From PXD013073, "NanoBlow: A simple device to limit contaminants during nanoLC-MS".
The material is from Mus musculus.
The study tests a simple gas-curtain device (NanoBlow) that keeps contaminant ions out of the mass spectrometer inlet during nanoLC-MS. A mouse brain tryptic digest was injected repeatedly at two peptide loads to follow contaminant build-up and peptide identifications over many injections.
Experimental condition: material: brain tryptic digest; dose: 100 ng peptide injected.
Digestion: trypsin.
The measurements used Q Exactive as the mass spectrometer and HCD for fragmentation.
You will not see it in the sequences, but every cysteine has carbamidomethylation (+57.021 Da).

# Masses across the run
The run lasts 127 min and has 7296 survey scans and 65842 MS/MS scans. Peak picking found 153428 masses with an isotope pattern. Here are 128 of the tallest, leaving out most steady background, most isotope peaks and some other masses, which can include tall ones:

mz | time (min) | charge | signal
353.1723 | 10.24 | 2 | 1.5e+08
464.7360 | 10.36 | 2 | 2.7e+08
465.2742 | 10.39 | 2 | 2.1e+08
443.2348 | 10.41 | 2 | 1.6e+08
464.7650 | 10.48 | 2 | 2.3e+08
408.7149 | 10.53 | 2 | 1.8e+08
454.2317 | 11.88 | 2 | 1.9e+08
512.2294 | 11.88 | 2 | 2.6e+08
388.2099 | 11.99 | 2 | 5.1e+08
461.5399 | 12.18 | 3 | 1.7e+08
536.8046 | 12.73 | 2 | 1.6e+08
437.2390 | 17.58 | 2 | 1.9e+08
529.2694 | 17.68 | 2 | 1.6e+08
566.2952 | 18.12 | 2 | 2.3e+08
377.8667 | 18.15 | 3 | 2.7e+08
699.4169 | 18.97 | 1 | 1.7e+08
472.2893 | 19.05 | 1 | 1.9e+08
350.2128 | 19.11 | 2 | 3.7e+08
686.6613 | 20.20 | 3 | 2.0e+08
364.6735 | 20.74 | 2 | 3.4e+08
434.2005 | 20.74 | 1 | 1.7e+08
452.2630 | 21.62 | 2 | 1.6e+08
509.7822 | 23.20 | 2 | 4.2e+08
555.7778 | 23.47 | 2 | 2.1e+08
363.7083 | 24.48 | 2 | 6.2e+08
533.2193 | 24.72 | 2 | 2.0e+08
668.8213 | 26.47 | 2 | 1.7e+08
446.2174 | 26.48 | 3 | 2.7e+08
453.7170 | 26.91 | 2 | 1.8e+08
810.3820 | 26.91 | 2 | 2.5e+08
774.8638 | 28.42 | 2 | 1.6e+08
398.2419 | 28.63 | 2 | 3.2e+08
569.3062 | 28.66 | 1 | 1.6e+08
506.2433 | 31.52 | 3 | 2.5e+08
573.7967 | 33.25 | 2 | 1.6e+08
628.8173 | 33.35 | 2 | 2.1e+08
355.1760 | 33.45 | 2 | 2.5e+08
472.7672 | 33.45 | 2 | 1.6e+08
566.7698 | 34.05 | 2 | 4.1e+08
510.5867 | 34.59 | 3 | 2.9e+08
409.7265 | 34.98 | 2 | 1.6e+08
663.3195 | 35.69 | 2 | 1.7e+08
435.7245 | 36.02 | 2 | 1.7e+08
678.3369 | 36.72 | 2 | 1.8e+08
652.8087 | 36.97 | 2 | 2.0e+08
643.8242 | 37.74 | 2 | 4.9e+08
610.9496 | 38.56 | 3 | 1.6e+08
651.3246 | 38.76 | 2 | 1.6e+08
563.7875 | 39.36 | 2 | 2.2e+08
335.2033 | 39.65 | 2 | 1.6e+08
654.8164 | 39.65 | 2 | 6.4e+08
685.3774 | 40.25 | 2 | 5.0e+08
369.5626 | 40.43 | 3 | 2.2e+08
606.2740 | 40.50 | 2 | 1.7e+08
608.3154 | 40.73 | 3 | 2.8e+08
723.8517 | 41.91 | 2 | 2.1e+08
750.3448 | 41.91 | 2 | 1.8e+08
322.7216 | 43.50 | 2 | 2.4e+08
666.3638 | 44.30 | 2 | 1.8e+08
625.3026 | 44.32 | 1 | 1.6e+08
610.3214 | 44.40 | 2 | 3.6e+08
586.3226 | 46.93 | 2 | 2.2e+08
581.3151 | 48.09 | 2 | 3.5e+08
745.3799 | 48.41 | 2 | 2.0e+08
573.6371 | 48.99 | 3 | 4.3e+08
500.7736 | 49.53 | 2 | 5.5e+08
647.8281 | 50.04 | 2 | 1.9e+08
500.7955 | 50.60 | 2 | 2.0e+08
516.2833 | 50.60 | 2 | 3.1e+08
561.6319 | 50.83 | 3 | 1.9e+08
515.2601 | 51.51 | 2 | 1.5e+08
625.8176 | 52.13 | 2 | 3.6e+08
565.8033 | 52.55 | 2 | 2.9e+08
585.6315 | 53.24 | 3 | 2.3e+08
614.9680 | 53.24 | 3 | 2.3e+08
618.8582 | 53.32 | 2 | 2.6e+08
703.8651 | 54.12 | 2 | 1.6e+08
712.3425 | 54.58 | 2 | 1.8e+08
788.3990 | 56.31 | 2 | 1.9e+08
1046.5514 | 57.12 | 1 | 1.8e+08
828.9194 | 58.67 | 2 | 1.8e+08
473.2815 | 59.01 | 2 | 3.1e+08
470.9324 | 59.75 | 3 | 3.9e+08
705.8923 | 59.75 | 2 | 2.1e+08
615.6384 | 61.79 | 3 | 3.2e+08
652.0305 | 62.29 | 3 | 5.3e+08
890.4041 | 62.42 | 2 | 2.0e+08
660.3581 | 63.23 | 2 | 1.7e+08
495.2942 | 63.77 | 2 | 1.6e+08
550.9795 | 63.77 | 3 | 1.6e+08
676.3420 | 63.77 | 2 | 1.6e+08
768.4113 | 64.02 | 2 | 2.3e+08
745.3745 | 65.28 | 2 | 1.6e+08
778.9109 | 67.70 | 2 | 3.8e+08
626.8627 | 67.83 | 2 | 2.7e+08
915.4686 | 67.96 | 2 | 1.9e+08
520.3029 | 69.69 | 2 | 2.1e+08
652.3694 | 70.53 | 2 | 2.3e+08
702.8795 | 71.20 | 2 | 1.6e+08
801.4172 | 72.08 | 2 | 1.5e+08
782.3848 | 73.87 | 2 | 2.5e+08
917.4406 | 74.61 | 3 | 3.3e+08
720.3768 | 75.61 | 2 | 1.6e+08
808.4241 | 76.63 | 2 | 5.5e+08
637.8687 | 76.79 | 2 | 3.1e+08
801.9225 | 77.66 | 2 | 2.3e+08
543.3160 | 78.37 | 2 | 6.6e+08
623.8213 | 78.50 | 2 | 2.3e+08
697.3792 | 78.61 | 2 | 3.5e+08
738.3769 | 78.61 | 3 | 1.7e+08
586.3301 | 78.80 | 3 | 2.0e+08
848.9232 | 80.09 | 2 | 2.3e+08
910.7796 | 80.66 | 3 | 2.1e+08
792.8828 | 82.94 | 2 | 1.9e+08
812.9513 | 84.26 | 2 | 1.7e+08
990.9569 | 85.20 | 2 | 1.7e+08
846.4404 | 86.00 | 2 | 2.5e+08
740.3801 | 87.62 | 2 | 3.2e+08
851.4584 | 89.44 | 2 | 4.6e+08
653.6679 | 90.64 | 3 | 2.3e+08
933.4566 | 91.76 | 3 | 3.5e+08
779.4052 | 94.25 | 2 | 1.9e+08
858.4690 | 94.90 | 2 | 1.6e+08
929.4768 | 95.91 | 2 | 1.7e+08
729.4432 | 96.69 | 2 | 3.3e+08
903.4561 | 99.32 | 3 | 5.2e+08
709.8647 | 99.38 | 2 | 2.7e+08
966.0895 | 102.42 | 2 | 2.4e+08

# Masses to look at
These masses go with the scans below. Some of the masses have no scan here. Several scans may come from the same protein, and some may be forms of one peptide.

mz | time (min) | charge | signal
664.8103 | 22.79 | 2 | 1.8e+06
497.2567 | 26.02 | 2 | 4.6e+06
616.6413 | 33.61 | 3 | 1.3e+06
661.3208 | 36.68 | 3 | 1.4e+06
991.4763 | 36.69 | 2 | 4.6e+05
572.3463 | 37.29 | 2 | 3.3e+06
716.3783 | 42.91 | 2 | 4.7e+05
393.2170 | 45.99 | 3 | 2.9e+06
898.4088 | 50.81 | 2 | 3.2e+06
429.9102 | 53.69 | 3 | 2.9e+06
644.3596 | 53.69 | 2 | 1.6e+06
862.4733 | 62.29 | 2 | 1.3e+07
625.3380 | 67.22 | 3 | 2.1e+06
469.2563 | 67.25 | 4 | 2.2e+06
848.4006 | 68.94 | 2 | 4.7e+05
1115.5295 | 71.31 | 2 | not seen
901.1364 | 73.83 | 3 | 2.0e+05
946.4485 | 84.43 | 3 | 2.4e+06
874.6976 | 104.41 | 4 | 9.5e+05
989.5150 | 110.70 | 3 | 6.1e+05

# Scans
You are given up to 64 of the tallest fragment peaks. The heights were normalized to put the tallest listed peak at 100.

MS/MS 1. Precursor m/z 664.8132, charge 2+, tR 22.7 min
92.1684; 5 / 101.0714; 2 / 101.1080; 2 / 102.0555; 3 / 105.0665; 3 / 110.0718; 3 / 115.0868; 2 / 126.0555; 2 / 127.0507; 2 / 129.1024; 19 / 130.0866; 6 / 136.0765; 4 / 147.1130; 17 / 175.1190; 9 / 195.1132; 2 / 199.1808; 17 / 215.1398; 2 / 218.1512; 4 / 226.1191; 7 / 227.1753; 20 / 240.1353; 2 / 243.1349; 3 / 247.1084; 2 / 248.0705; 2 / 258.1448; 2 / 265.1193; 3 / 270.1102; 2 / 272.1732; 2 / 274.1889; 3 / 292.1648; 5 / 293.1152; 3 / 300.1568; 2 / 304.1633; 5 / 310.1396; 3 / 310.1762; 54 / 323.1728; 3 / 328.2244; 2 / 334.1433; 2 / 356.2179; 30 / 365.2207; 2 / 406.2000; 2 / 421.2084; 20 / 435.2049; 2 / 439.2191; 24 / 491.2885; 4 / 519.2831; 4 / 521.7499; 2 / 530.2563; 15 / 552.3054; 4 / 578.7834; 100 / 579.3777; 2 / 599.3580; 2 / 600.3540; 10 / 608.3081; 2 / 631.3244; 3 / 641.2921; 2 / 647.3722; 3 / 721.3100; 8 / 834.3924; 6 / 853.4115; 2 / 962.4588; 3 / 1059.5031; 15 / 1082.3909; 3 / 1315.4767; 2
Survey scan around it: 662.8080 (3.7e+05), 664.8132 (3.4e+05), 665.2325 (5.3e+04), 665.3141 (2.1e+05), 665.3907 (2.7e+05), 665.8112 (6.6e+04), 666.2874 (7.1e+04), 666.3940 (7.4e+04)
Fragment annotation: 175.1190: y1 | 304.1633: y2 | 721.3100: y6 | 834.3924: y7 | 962.4588: y8 | 1059.5031: y9 | 530.2563: y9²⁺ | 578.7834: y10²⁺ | 270.1102: b3 | 608.3081: b6 | 521.7499: y9-NH3²⁺ | 310.1396: internal DPP | 323.1728: internal PPQ | 101.0714: imm Q | 102.0555: imm E
Interpretation: GDPPQLSNSEER, 99%

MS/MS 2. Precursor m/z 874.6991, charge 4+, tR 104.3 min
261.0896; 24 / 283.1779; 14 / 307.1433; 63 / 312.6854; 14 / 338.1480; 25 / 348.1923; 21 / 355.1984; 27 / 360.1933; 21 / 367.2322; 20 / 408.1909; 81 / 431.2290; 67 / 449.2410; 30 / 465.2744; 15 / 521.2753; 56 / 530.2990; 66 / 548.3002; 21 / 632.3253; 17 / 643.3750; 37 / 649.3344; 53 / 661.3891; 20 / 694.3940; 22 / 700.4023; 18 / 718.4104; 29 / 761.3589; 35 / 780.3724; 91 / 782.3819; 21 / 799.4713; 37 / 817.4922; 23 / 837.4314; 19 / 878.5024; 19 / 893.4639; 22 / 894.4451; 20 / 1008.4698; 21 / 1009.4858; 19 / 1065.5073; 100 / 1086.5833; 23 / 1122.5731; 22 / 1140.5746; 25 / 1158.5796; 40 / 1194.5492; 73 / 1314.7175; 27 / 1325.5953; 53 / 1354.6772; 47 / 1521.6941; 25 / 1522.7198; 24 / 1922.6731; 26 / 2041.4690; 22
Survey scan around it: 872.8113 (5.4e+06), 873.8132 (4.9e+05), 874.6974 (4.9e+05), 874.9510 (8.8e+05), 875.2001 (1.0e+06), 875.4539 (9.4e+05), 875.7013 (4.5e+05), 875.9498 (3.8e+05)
Fragment annotation: 307.1433: y2 | 408.1909: y3 | 521.2753: y4 | 649.3344: y5 | 780.3724: y6 | 893.4639: y7 | 1008.4698: y8 | 1065.5073: y9 | 1194.5492: y10 | 1325.5953: y11 | 1521.6941: y13 | 761.3589: y13²⁺ | 348.1923: b3 | 449.2410: b4 | 548.3002: b5 | 661.3891: b6 | 718.4104: b7 | 817.4922: b8 | 431.2290: b4-H2O | 530.2990: b5-H2O | 643.3750: b6-H2O | 700.4023: b7-H2O | 799.4713: b8-H2O | 261.0896: internal ME | 355.1984: internal PEK | 367.2322: internal LGVP
Interpretation: AYLTVLGVPEKPQISGFSSPVMEGDLMQLTCK, 99%

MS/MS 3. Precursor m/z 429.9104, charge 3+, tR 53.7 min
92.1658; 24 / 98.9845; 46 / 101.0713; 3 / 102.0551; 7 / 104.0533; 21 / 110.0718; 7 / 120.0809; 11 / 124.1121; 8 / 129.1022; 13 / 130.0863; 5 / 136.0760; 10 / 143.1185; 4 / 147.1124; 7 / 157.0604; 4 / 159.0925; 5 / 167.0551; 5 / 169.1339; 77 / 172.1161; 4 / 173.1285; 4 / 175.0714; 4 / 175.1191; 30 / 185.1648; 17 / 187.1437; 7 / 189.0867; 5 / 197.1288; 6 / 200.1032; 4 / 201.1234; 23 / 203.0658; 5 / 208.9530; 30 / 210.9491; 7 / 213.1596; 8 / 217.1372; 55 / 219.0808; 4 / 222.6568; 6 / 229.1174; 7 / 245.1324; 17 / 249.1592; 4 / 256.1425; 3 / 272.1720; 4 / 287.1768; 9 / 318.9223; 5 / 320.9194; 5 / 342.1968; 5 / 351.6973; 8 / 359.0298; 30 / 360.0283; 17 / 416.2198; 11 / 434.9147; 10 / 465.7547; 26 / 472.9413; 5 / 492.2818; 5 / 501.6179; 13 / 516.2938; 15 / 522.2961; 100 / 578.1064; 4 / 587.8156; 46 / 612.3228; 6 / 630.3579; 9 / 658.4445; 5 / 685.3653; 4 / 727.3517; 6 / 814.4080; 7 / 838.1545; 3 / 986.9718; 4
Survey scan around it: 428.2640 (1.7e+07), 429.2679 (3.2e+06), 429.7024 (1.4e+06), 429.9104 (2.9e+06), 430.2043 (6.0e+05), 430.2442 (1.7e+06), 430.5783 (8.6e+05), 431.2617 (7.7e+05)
Fragment annotation: 175.1191: y1 | 222.6568: y3²⁺ | 287.1768: y4²⁺ | 351.6973: y5²⁺ | 416.2198: y6²⁺ | 465.7547: y7²⁺ | 522.2961: y8²⁺ | 587.8156: y9²⁺ | 245.1324: b2 | 685.3653: y5-NH3 | 814.4080: y6-NH3 | 217.1372: a2 | 102.0551: imm E | 104.0533: imm M
Interpretation: LMLVEEELRR, 99%

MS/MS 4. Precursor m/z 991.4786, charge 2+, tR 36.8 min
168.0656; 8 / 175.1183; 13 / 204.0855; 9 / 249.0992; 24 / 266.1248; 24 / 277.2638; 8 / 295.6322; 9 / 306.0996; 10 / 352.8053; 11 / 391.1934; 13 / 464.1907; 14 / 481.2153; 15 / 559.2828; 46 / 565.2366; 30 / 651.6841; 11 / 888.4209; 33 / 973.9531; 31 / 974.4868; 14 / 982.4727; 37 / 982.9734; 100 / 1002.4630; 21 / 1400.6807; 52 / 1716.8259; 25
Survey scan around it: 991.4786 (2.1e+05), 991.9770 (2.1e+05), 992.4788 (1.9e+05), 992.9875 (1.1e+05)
Fragment annotation: 175.1183: y1 | 391.1934: y3 | 559.2828: y5 | 888.4209: y8 | 1002.4630: y9 | 1400.6807: y13 | 1716.8259: y16 | 266.1248: b2 | 481.2153: b4 | 249.0992: b2-NH3 | 464.1907: b4-NH3 | 565.2366: b5-NH3 | 982.4727: parent-H2O²⁺
Interpretation: QHSQTPSTLNPTMPASER, 90%

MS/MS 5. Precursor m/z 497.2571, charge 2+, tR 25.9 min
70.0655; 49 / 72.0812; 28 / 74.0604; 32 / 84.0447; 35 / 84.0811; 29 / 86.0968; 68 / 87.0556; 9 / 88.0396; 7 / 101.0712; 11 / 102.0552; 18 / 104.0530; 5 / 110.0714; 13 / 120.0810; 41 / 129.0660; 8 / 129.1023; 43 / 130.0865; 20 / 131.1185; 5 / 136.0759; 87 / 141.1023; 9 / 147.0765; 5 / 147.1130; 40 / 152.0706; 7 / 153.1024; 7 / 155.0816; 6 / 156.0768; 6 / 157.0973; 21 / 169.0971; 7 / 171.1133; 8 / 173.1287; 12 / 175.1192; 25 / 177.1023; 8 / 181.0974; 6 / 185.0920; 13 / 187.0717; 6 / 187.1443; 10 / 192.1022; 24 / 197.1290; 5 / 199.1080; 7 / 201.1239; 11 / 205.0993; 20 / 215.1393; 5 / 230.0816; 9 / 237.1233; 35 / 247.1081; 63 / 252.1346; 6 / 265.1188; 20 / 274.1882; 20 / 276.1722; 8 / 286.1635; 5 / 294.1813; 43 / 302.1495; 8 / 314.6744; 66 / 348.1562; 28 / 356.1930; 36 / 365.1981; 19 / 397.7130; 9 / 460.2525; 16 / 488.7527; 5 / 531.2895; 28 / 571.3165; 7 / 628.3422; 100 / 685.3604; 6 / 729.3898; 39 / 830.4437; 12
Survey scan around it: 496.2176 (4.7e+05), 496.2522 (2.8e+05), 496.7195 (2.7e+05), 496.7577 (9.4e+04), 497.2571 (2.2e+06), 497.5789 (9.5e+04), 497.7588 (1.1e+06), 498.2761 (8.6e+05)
Fragment annotation: 175.1192: y1 | 274.1882: y2 | 460.2525: y4 | 531.2895: y5 | 628.3422: y6 | 314.6744: y6²⁺ | 729.3898: y7 | 365.1981: y7²⁺ | 830.4437: y8 | 265.1188: b2 | 356.1930: y7-H2O²⁺ | 247.1081: b2-H2O | 348.1562: b3-H2O | 237.1233: a2 | 101.0712: internal AG-CO | 129.0660: internal AG | 141.1023: internal PA-CO | 169.0971: internal PA | 171.1133: internal TP-CO | 181.0974: internal TP-H2O | 187.0717: internal GE | 199.1080: internal TP | 70.0655: imm P | 72.0812: imm V | 74.0604: imm T | 84.0447: imm E-H2O | 102.0552: imm E | 136.0759: imm Y
Interpretation: YTTPAGEVR, 99%

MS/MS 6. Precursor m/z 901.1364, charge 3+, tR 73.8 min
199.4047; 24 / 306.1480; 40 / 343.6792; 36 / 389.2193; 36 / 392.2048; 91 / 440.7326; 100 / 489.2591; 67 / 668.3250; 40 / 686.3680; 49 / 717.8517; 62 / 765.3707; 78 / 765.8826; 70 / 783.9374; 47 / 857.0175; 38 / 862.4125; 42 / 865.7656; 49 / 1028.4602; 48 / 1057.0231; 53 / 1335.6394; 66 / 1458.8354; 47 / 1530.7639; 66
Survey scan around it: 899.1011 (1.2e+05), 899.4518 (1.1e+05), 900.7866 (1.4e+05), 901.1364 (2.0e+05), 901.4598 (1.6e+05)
Fragment annotation: 1028.4602: y9 | 1335.6394: y12 | 668.3250: y12²⁺ | 765.3707: y14²⁺ | 862.4125: y16²⁺ | 306.1480: b3-H2O | 389.2193: internal PPPP
Interpretation: EPPAPPPPPPPPPPPPLPTYASCSSR picked at isotope +1, 60%; or something else, 40%

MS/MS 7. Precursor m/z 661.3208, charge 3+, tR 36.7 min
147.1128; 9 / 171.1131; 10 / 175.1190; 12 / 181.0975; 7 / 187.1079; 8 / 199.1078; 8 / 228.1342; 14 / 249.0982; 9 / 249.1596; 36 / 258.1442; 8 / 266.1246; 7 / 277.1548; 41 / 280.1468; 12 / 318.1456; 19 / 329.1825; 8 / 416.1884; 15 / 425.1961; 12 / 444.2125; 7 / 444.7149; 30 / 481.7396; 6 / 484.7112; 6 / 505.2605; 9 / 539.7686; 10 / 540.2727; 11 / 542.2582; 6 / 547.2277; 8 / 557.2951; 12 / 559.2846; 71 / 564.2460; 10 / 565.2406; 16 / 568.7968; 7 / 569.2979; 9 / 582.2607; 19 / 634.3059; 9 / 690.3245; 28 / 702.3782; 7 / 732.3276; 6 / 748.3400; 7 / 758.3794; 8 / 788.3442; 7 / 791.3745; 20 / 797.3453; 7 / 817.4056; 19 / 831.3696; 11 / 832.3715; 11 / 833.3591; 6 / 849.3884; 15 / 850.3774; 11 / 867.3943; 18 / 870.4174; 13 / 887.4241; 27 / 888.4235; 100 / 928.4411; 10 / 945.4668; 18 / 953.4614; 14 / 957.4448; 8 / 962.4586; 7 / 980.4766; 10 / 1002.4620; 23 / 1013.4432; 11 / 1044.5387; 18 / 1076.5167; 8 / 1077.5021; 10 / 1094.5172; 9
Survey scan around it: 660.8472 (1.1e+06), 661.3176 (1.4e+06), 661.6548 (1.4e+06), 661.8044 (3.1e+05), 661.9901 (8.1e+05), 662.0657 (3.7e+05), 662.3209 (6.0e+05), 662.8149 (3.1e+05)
The same neutral mass as scan 4, at another charge and at about the same time. Recurring here: that scan's b2, y1, y5, y8 and y9.
Fragment annotation: 175.1190: y1 | 559.2846: y5 | 280.1468: y5²⁺ | 690.3245: y6 | 791.3745: y7 | 888.4235: y8 | 444.7149: y8²⁺ | 1002.4620: y9 | 266.1246: b2 | 582.2607: b5 | 867.3943: b8 | 980.4766: b9 | 1094.5172: b10 | 542.2582: y5-NH3 | 870.4174: y8-H2O | 249.0982: b2-NH3 | 564.2460: b5-H2O | 565.2406: b5-NH3 | 748.3400: b7-H2O | 849.3884: b8-H2O | 850.3774: b8-NH3 | 425.1961: b8-H2O²⁺ | 962.4586: b9-H2O | 481.7396: b9-H2O²⁺ | 1076.5167: b10-H2O | 1077.5021: b10-NH3 | 171.1131: internal TP-CO | 181.0975: internal TP-H2O | 199.1078: internal TP | 228.1342: internal LN | 329.1825: internal TLN
Interpretation: QHSQTPSTLNPTMPASER, 99%

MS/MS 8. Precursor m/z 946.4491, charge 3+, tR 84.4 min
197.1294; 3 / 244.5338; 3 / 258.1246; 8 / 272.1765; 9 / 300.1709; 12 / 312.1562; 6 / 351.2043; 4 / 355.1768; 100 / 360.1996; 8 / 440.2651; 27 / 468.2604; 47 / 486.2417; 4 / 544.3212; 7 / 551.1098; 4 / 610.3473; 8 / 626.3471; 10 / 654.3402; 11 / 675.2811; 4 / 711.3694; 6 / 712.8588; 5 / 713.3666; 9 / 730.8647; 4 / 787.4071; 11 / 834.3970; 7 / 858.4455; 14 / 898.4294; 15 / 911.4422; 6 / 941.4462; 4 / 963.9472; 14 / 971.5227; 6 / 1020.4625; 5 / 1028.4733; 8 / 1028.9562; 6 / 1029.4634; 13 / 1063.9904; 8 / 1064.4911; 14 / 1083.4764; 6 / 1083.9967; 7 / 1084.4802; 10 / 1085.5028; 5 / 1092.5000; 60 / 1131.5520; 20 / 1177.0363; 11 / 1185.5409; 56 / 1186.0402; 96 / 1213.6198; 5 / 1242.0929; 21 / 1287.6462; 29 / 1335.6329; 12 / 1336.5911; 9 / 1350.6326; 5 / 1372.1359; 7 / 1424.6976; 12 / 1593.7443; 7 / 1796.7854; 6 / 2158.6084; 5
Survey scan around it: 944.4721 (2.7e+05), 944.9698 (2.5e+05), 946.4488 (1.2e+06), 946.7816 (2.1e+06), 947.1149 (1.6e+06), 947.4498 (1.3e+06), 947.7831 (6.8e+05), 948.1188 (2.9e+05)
Fragment annotation: 360.1996: y3 | 544.3212: y5 | 787.4071: y7 | 858.4455: y8 | 971.5227: y9 | 1131.5520: y10 | 1287.6462: y12 | 1424.6976: y13 | 712.8588: y13²⁺ | 834.3970: y15²⁺ | 898.4294: y17²⁺ | 963.9472: y18²⁺ | 1028.4733: y19²⁺ | 1063.9904: y20²⁺ | 1092.5000: y21²⁺ | 1185.5409: y22²⁺ | 1242.0929: y23²⁺ | 355.1768: b3 | 468.2604: b4 | 654.3402: b5 | 711.3694: b6 | 911.4422: b8 | 1083.9967: y21-NH3²⁺ | 1177.0363: y22-NH3²⁺ | 440.2651: a4 | 626.3471: a5 | 258.1246: internal AW | 272.1765: internal WL-CO | 300.1709: internal WL | 713.3666: y13²⁺ M+1 | 1064.4911: y20²⁺ M+1 | 1186.0402: y22²⁺ M+1
Interpretation: PAWLWGAEMGANEHGVCIANEAINAR, 99%

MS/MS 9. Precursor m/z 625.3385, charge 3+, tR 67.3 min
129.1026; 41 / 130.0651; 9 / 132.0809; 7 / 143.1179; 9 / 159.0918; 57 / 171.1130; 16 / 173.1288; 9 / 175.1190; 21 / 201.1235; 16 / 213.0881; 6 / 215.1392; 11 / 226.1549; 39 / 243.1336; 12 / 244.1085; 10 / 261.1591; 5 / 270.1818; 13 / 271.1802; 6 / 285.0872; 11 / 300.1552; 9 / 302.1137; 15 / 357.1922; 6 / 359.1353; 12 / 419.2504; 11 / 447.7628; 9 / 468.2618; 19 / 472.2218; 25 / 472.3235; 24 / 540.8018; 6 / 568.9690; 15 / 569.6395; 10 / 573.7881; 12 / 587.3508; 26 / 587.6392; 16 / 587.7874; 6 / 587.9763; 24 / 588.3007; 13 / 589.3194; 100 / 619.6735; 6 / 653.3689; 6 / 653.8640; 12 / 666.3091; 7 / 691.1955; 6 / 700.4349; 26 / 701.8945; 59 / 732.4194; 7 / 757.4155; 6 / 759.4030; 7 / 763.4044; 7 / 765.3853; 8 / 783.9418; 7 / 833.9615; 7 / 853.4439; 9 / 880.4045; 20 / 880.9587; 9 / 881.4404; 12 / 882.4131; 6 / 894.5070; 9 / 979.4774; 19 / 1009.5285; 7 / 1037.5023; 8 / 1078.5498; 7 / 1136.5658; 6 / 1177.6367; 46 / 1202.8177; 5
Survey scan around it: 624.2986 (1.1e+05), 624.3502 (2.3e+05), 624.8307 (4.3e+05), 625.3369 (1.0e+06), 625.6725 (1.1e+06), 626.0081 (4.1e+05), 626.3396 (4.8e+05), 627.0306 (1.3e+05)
Fragment annotation: 175.1190: y1 | 472.3235: y4 | 587.3508: y5 | 700.4349: y6 | 419.2504: y7²⁺ | 894.5070: y8 | 447.7628: y8²⁺ | 1177.6367: y11 | 589.3194: y11²⁺ | 653.3689: y12²⁺ | 701.8945: y13²⁺ | 759.4030: y14²⁺ | 880.9587: y16²⁺ | 587.6392: y16³⁺ | 171.1130: b2 | 357.1922: b3 | 472.2218: b4 | 1037.5023: b10 | 587.7874: b11²⁺ | 271.1802: y2-NH3 | 143.1179: a2 | 213.0881: internal DP | 226.1549: internal PK | 244.1085: internal GW | 300.1552: internal LDA | 302.1137: internal WD | 359.1353: internal GWD | 159.0918: imm W | 587.9763: y16³⁺ M+1
Interpretation: LGWDPKPGEGHLDALLR, 99%

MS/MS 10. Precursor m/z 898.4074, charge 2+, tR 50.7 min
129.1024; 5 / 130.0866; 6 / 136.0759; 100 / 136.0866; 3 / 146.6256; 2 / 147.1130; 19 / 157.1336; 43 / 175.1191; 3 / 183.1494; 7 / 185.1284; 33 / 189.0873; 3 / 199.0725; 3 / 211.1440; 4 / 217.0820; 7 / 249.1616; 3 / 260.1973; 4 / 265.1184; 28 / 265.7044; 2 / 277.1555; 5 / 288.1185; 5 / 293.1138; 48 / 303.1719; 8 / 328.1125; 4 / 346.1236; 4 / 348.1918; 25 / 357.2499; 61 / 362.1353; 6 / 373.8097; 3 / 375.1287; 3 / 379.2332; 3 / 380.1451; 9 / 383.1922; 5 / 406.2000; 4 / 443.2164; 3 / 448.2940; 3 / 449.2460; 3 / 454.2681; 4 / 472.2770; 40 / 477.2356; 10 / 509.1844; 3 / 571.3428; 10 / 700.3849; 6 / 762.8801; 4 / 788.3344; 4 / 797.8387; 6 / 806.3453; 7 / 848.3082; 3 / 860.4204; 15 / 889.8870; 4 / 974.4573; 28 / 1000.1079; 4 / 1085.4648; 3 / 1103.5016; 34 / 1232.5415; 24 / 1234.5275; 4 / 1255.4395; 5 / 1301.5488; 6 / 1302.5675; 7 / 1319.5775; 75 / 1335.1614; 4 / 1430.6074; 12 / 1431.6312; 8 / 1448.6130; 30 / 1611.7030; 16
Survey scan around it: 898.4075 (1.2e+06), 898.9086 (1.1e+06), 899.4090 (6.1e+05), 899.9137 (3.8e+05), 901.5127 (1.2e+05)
Fragment annotation: 147.1130: y1 | 260.1973: y2 | 357.2499: y3 | 472.2770: y4 | 571.3428: y5 | 700.3849: y6 | 860.4204: y7 | 974.4573: y8 | 1103.5016: y9 | 1232.5415: y10 | 1319.5775: y11 | 1448.6130: y12 | 1611.7030: y13 | 806.3453: y13²⁺ | 185.1284: b2 | 348.1918: b3 | 477.2356: b4 | 129.1024: y1-H2O | 130.0866: y1-NH3 | 454.2681: y4-H2O | 1302.5675: y11-NH3 | 1430.6074: y12-H2O | 797.8387: y13-NH3²⁺ | 157.1336: a2 | 889.8870: parent-NH3²⁺ | 183.1494: internal PI-CO | 189.0873: internal ES-CO | 199.0725: internal ES-H2O | 211.1440: internal PI | 217.0820: internal ES | 249.1616: internal LY-CO | 265.1184: internal YE-CO | 277.1555: internal LY | 293.1138: internal YE | 328.1125: internal ESE-H2O | 346.1236: internal ESE | 362.1353: internal YES-H2O | 380.1451: internal YES | 406.2000: internal LYE | 509.1844: internal YESE | 136.0759: imm Y
Interpretation: ALYESEENCEVDPIK, 99%

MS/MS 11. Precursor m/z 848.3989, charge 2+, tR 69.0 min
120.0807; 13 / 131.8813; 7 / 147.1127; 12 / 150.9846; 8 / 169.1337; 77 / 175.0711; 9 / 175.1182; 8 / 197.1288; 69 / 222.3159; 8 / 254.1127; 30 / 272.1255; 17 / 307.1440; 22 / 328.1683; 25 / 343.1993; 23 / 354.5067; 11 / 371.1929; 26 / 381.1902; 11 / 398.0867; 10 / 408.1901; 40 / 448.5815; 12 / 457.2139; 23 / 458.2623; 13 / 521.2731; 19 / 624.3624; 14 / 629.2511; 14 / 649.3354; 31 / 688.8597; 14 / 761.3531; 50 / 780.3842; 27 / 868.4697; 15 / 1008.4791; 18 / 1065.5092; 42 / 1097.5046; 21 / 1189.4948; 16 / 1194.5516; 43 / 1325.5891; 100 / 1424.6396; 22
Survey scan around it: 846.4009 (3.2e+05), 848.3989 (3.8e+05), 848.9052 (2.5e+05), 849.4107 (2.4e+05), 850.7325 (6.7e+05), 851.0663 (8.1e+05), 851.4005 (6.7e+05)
Compared with scan 2, the neutral mass is about 1799.98 Da lighter. The peaks in common include scan 2's y4, y5, y6, y8, y9, y10, y11 and y13²⁺.
Fragment annotation: 147.1127: y1 | 307.1440: y2 | 408.1901: y3 | 521.2731: y4 | 649.3354: y5 | 780.3842: y6 | 1008.4791: y8 | 1065.5092: y9 | 1194.5516: y10 | 1325.5891: y11 | 1424.6396: y12 | 761.3531: y13²⁺ | 175.0711: b2 | 272.1255: b3 | 371.1929: b4 | 254.1127: b3-H2O | 343.1993: a4 | 169.1337: internal PV-CO | 197.1288: internal PV | 328.1683: internal PVM | 457.2139: internal PVME
Interpretation: SSPVMEGDLMQLTCK, 99%

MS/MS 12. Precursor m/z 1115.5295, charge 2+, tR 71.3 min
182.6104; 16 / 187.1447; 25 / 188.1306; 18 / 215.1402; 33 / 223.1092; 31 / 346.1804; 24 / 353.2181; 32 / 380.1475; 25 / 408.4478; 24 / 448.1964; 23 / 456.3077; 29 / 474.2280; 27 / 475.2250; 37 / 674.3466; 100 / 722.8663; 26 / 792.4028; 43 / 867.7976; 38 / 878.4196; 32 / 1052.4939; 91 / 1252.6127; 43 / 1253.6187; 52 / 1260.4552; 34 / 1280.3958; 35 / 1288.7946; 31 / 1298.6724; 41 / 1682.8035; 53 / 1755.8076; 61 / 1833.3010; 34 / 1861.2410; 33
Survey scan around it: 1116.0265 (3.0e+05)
Fragment annotation: 674.3466: y6 | 1052.4939: y10 | 1252.6127: y12 | 1755.8076: y16 | 878.4196: y16²⁺ | 215.1402: b2 | 346.1804: b3 | 475.2250: b4 | 187.1447: a2 | 1253.6187: y12 M+1
Interpretation: TLMEPDQYSLGSYAPVSESR, 90%

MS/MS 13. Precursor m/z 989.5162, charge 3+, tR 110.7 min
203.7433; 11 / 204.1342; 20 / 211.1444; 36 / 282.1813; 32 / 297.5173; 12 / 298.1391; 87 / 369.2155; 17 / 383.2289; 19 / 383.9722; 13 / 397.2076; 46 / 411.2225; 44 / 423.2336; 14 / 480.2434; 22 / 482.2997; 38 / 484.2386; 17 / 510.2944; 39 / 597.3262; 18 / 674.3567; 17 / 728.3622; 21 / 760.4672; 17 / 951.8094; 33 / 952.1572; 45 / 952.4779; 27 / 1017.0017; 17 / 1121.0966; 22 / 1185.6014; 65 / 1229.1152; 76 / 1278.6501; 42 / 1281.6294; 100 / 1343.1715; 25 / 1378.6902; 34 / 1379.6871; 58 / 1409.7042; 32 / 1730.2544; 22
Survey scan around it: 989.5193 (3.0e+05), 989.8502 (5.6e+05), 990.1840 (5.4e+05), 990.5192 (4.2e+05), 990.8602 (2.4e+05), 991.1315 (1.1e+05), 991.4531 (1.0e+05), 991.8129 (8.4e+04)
Fragment annotation: 204.1342: y2 | 480.2434: y4 | 728.3622: y6 | 1281.6294: y11 | 1185.6014: y20²⁺ | 1229.1152: y21²⁺ | 1278.6501: y22²⁺ | 1343.1715: y23²⁺ | 1378.6902: y24²⁺ | 951.8094: y25³⁺ | 211.1444: b2 | 282.1813: b3 | 411.2225: b4 | 510.2944: b5 | 597.3262: b6 | 383.2289: a4 | 298.1391: internal PAE | 397.2076: internal PAEV | 484.2386: internal PAEVS
Interpretation: LPAEVSPINYSLCLKPDLLDFTFEGK, 90%

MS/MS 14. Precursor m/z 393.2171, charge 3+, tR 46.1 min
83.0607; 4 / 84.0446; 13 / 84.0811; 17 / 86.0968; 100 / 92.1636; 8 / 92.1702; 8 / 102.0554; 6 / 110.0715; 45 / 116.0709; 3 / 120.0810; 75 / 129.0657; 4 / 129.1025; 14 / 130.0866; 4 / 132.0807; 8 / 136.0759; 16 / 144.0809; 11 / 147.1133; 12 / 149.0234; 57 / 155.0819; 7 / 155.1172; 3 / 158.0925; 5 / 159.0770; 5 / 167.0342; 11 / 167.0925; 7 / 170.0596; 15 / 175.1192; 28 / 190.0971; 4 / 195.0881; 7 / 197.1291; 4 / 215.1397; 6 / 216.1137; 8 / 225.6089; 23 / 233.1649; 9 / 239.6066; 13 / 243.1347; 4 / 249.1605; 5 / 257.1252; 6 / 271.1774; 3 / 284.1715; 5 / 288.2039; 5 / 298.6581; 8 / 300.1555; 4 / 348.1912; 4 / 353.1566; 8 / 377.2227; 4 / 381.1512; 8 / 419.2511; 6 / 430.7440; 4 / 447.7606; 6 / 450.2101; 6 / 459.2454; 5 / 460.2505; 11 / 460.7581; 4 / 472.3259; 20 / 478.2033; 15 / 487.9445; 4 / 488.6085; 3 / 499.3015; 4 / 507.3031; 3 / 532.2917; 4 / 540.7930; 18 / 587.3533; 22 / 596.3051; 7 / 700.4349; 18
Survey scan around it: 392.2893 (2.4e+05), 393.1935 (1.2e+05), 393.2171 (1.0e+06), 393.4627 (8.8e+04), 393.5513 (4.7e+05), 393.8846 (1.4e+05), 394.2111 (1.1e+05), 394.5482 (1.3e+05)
Against scan 9, this peptide measures about 696.36 Da lighter. Shared peaks include that scan's y1, y4, y5, y6, y7²⁺ and y8²⁺. Moved by the same mass, divided by the ion's charge: that scan's b11²⁺ to 239.6066 (b5²⁺ here).
Fragment annotation: 175.1192: y1 | 288.2039: y2 | 472.3259: y4 | 587.3533: y5 | 700.4349: y6 | 419.2511: y7²⁺ | 447.7606: y8²⁺ | 540.7930: y10²⁺ | 155.0819: b2 | 478.2033: b5 | 239.6066: b5²⁺ | 158.0925: y1-NH3 | 271.1774: y2-NH3 | 450.2101: a5 | 300.1555: internal LDA | 381.1512: internal GEGH | 84.0446: imm E-H2O | 86.0968: imm L/I | 102.0554: imm E | 110.0715: imm H
Interpretation: PGEGHLDALLR, 99%

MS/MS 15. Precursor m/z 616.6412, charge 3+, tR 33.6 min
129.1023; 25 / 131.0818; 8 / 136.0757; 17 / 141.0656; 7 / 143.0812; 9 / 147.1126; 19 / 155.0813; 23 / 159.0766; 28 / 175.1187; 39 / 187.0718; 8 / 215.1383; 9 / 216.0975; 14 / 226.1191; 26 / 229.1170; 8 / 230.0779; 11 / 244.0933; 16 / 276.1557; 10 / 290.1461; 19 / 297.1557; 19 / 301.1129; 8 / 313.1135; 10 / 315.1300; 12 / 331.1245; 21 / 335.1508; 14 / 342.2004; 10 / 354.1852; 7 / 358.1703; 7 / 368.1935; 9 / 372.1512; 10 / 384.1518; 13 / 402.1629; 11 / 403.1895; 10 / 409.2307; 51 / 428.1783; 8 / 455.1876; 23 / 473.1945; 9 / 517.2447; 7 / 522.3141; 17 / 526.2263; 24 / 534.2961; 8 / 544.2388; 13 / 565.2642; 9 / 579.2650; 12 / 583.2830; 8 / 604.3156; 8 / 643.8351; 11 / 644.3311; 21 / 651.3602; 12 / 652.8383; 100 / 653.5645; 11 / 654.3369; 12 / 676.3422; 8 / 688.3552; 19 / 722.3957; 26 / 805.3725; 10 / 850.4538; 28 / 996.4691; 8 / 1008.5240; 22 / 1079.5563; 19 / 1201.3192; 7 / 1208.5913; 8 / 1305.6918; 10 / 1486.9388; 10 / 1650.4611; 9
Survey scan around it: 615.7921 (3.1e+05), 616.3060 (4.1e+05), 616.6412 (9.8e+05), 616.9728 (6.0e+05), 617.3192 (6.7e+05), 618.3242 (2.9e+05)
Fragment annotation: 175.1187: y1 | 409.2307: y3 | 522.3141: y4 | 651.3602: y5 | 722.3957: y6 | 850.4538: y7 | 1008.5240: y9 | 1079.5563: y10 | 604.3156: y12²⁺ | 652.8383: y13²⁺ | 688.3552: y14²⁺ | 159.0766: b2 | 216.0975: b3 | 331.1245: b4 | 402.1629: b5 | 473.1945: b6 | 544.2388: b7 | 643.8351: y13-H2O²⁺ | 644.3311: y13-NH3²⁺ | 141.0656: b2-H2O | 313.1135: b4-H2O | 384.1518: b5-H2O | 455.1876: b6-H2O | 526.2263: b7-H2O | 131.0818: a2 | 143.0812: internal AA | 155.0813: internal PG | 187.0718: internal DA | 226.1191: internal APG | 230.0779: internal GGD | 244.0933: internal GDA | 297.1557: internal AAPG | 301.1129: internal GGDA | 315.1300: internal GDAA | 358.1703: internal AGTQ
Interpretation: TGGDAAAPGAAGTQAELPHR, 99%

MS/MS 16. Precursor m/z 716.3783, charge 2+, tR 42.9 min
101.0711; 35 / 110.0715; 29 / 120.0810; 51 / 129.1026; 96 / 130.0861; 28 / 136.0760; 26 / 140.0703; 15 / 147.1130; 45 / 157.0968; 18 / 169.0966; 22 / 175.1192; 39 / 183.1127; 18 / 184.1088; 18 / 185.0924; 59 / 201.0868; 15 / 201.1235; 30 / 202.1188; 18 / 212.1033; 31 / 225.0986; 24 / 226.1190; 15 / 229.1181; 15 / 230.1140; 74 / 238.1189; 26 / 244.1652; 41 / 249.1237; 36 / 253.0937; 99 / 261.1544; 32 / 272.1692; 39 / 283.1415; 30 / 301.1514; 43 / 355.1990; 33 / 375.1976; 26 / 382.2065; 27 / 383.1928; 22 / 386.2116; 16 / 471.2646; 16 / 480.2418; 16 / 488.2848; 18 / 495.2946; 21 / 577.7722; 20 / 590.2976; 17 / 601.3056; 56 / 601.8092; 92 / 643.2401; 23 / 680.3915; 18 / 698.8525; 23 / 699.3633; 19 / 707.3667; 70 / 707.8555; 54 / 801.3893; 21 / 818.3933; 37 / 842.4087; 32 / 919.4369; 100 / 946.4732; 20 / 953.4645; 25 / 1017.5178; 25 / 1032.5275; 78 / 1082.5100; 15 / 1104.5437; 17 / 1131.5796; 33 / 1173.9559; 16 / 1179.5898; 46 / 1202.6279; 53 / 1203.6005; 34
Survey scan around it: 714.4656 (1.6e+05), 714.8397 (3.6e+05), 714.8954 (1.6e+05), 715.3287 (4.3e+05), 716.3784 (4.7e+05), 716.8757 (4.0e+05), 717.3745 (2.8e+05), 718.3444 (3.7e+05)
Fragment annotation: 175.1192: y1 | 272.1692: y2 | 386.2116: y3 | 590.2976: y5 | 818.3933: y7 | 919.4369: y8 | 1032.5275: y9 | 1131.5796: y10 | 1202.6279: y11 | 601.8092: y11²⁺ | 230.1140: b2 | 301.1514: b3 | 212.1033: b2-H2O | 283.1415: b3-H2O | 382.2065: b4-H2O | 383.1928: b4-NH3 | 495.2946: b5-H2O | 101.0711: a1 | 202.1188: a2 | 707.3667: parent-H2O²⁺ | 707.8555: parent-NH3²⁺ | 120.0810: imm F
Interpretation: QTAVITNNGFNPR, 99%

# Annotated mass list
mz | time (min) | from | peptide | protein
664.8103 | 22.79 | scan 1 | GDPPQLSNSEER | Map2k4
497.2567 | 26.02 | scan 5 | YTTPAGEVR | Npepps
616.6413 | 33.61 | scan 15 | TGGDAAAPGAAGTQAELPHR | Lman1
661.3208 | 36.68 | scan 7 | QHSQTPSTLNPTMPASER | Syngap1
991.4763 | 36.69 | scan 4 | QHSQTPSTLNPTMPASER | Syngap1
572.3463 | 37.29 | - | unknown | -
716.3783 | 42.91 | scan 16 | QTAVITNNGFNPR | Plcd1
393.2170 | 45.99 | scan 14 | PGEGHLDALLR | Npepps
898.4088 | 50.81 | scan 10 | ALYESEENCEVDPIK | Syngap1
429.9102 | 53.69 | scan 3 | LMLVEEELRR | Syngap1
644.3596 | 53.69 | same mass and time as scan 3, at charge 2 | LMLVEEELRR | Syngap1
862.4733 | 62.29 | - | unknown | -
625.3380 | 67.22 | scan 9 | LGWDPKPGEGHLDALLR | Npepps
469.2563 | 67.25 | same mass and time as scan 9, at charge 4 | LGWDPKPGEGHLDALLR | Npepps
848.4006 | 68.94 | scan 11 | SSPVMEGDLMQLTCK | Cadm2
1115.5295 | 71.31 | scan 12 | TLMEPDQYSLGSYAPVSESR | Rapgef2
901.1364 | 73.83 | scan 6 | EPPAPPPPPPPPPPPPLPTYASCSSR picked at isotope +1 (uncertain) | Wipf3, if the peptide is right
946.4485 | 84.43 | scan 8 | PAWLWGAEMGANEHGVCIANEAINAR | Scrn1
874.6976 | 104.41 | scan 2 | AYLTVLGVPEKPQISGFSSPVMEGDLMQLTCK | Cadm2
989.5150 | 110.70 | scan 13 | LPAEVSPINYSLCLKPDLLDFTFEGK | Npepps

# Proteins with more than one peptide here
- Scans 2 and 11: 2 peptides of Cell adhesion molecule 2 (Cadm2, Q8BLQ9). These scans cover residues 116-147 of its 435 residues.
- Scans 3, 4, 7 and 10: 3 peptides of Ras/Rap GTPase-activating protein SynGAP (Syngap1, F6SEU4). These scans cover residues 516-530, 1133-1150 and 1263-1272 of its 1340 residues.
- Scans 5, 9, 13 and 14: 4 peptides of Puromycin-sensitive aminopeptidase (Npepps, Q11011). These scans cover residues 55-80, 165-173 and 691-707 of its 920 residues.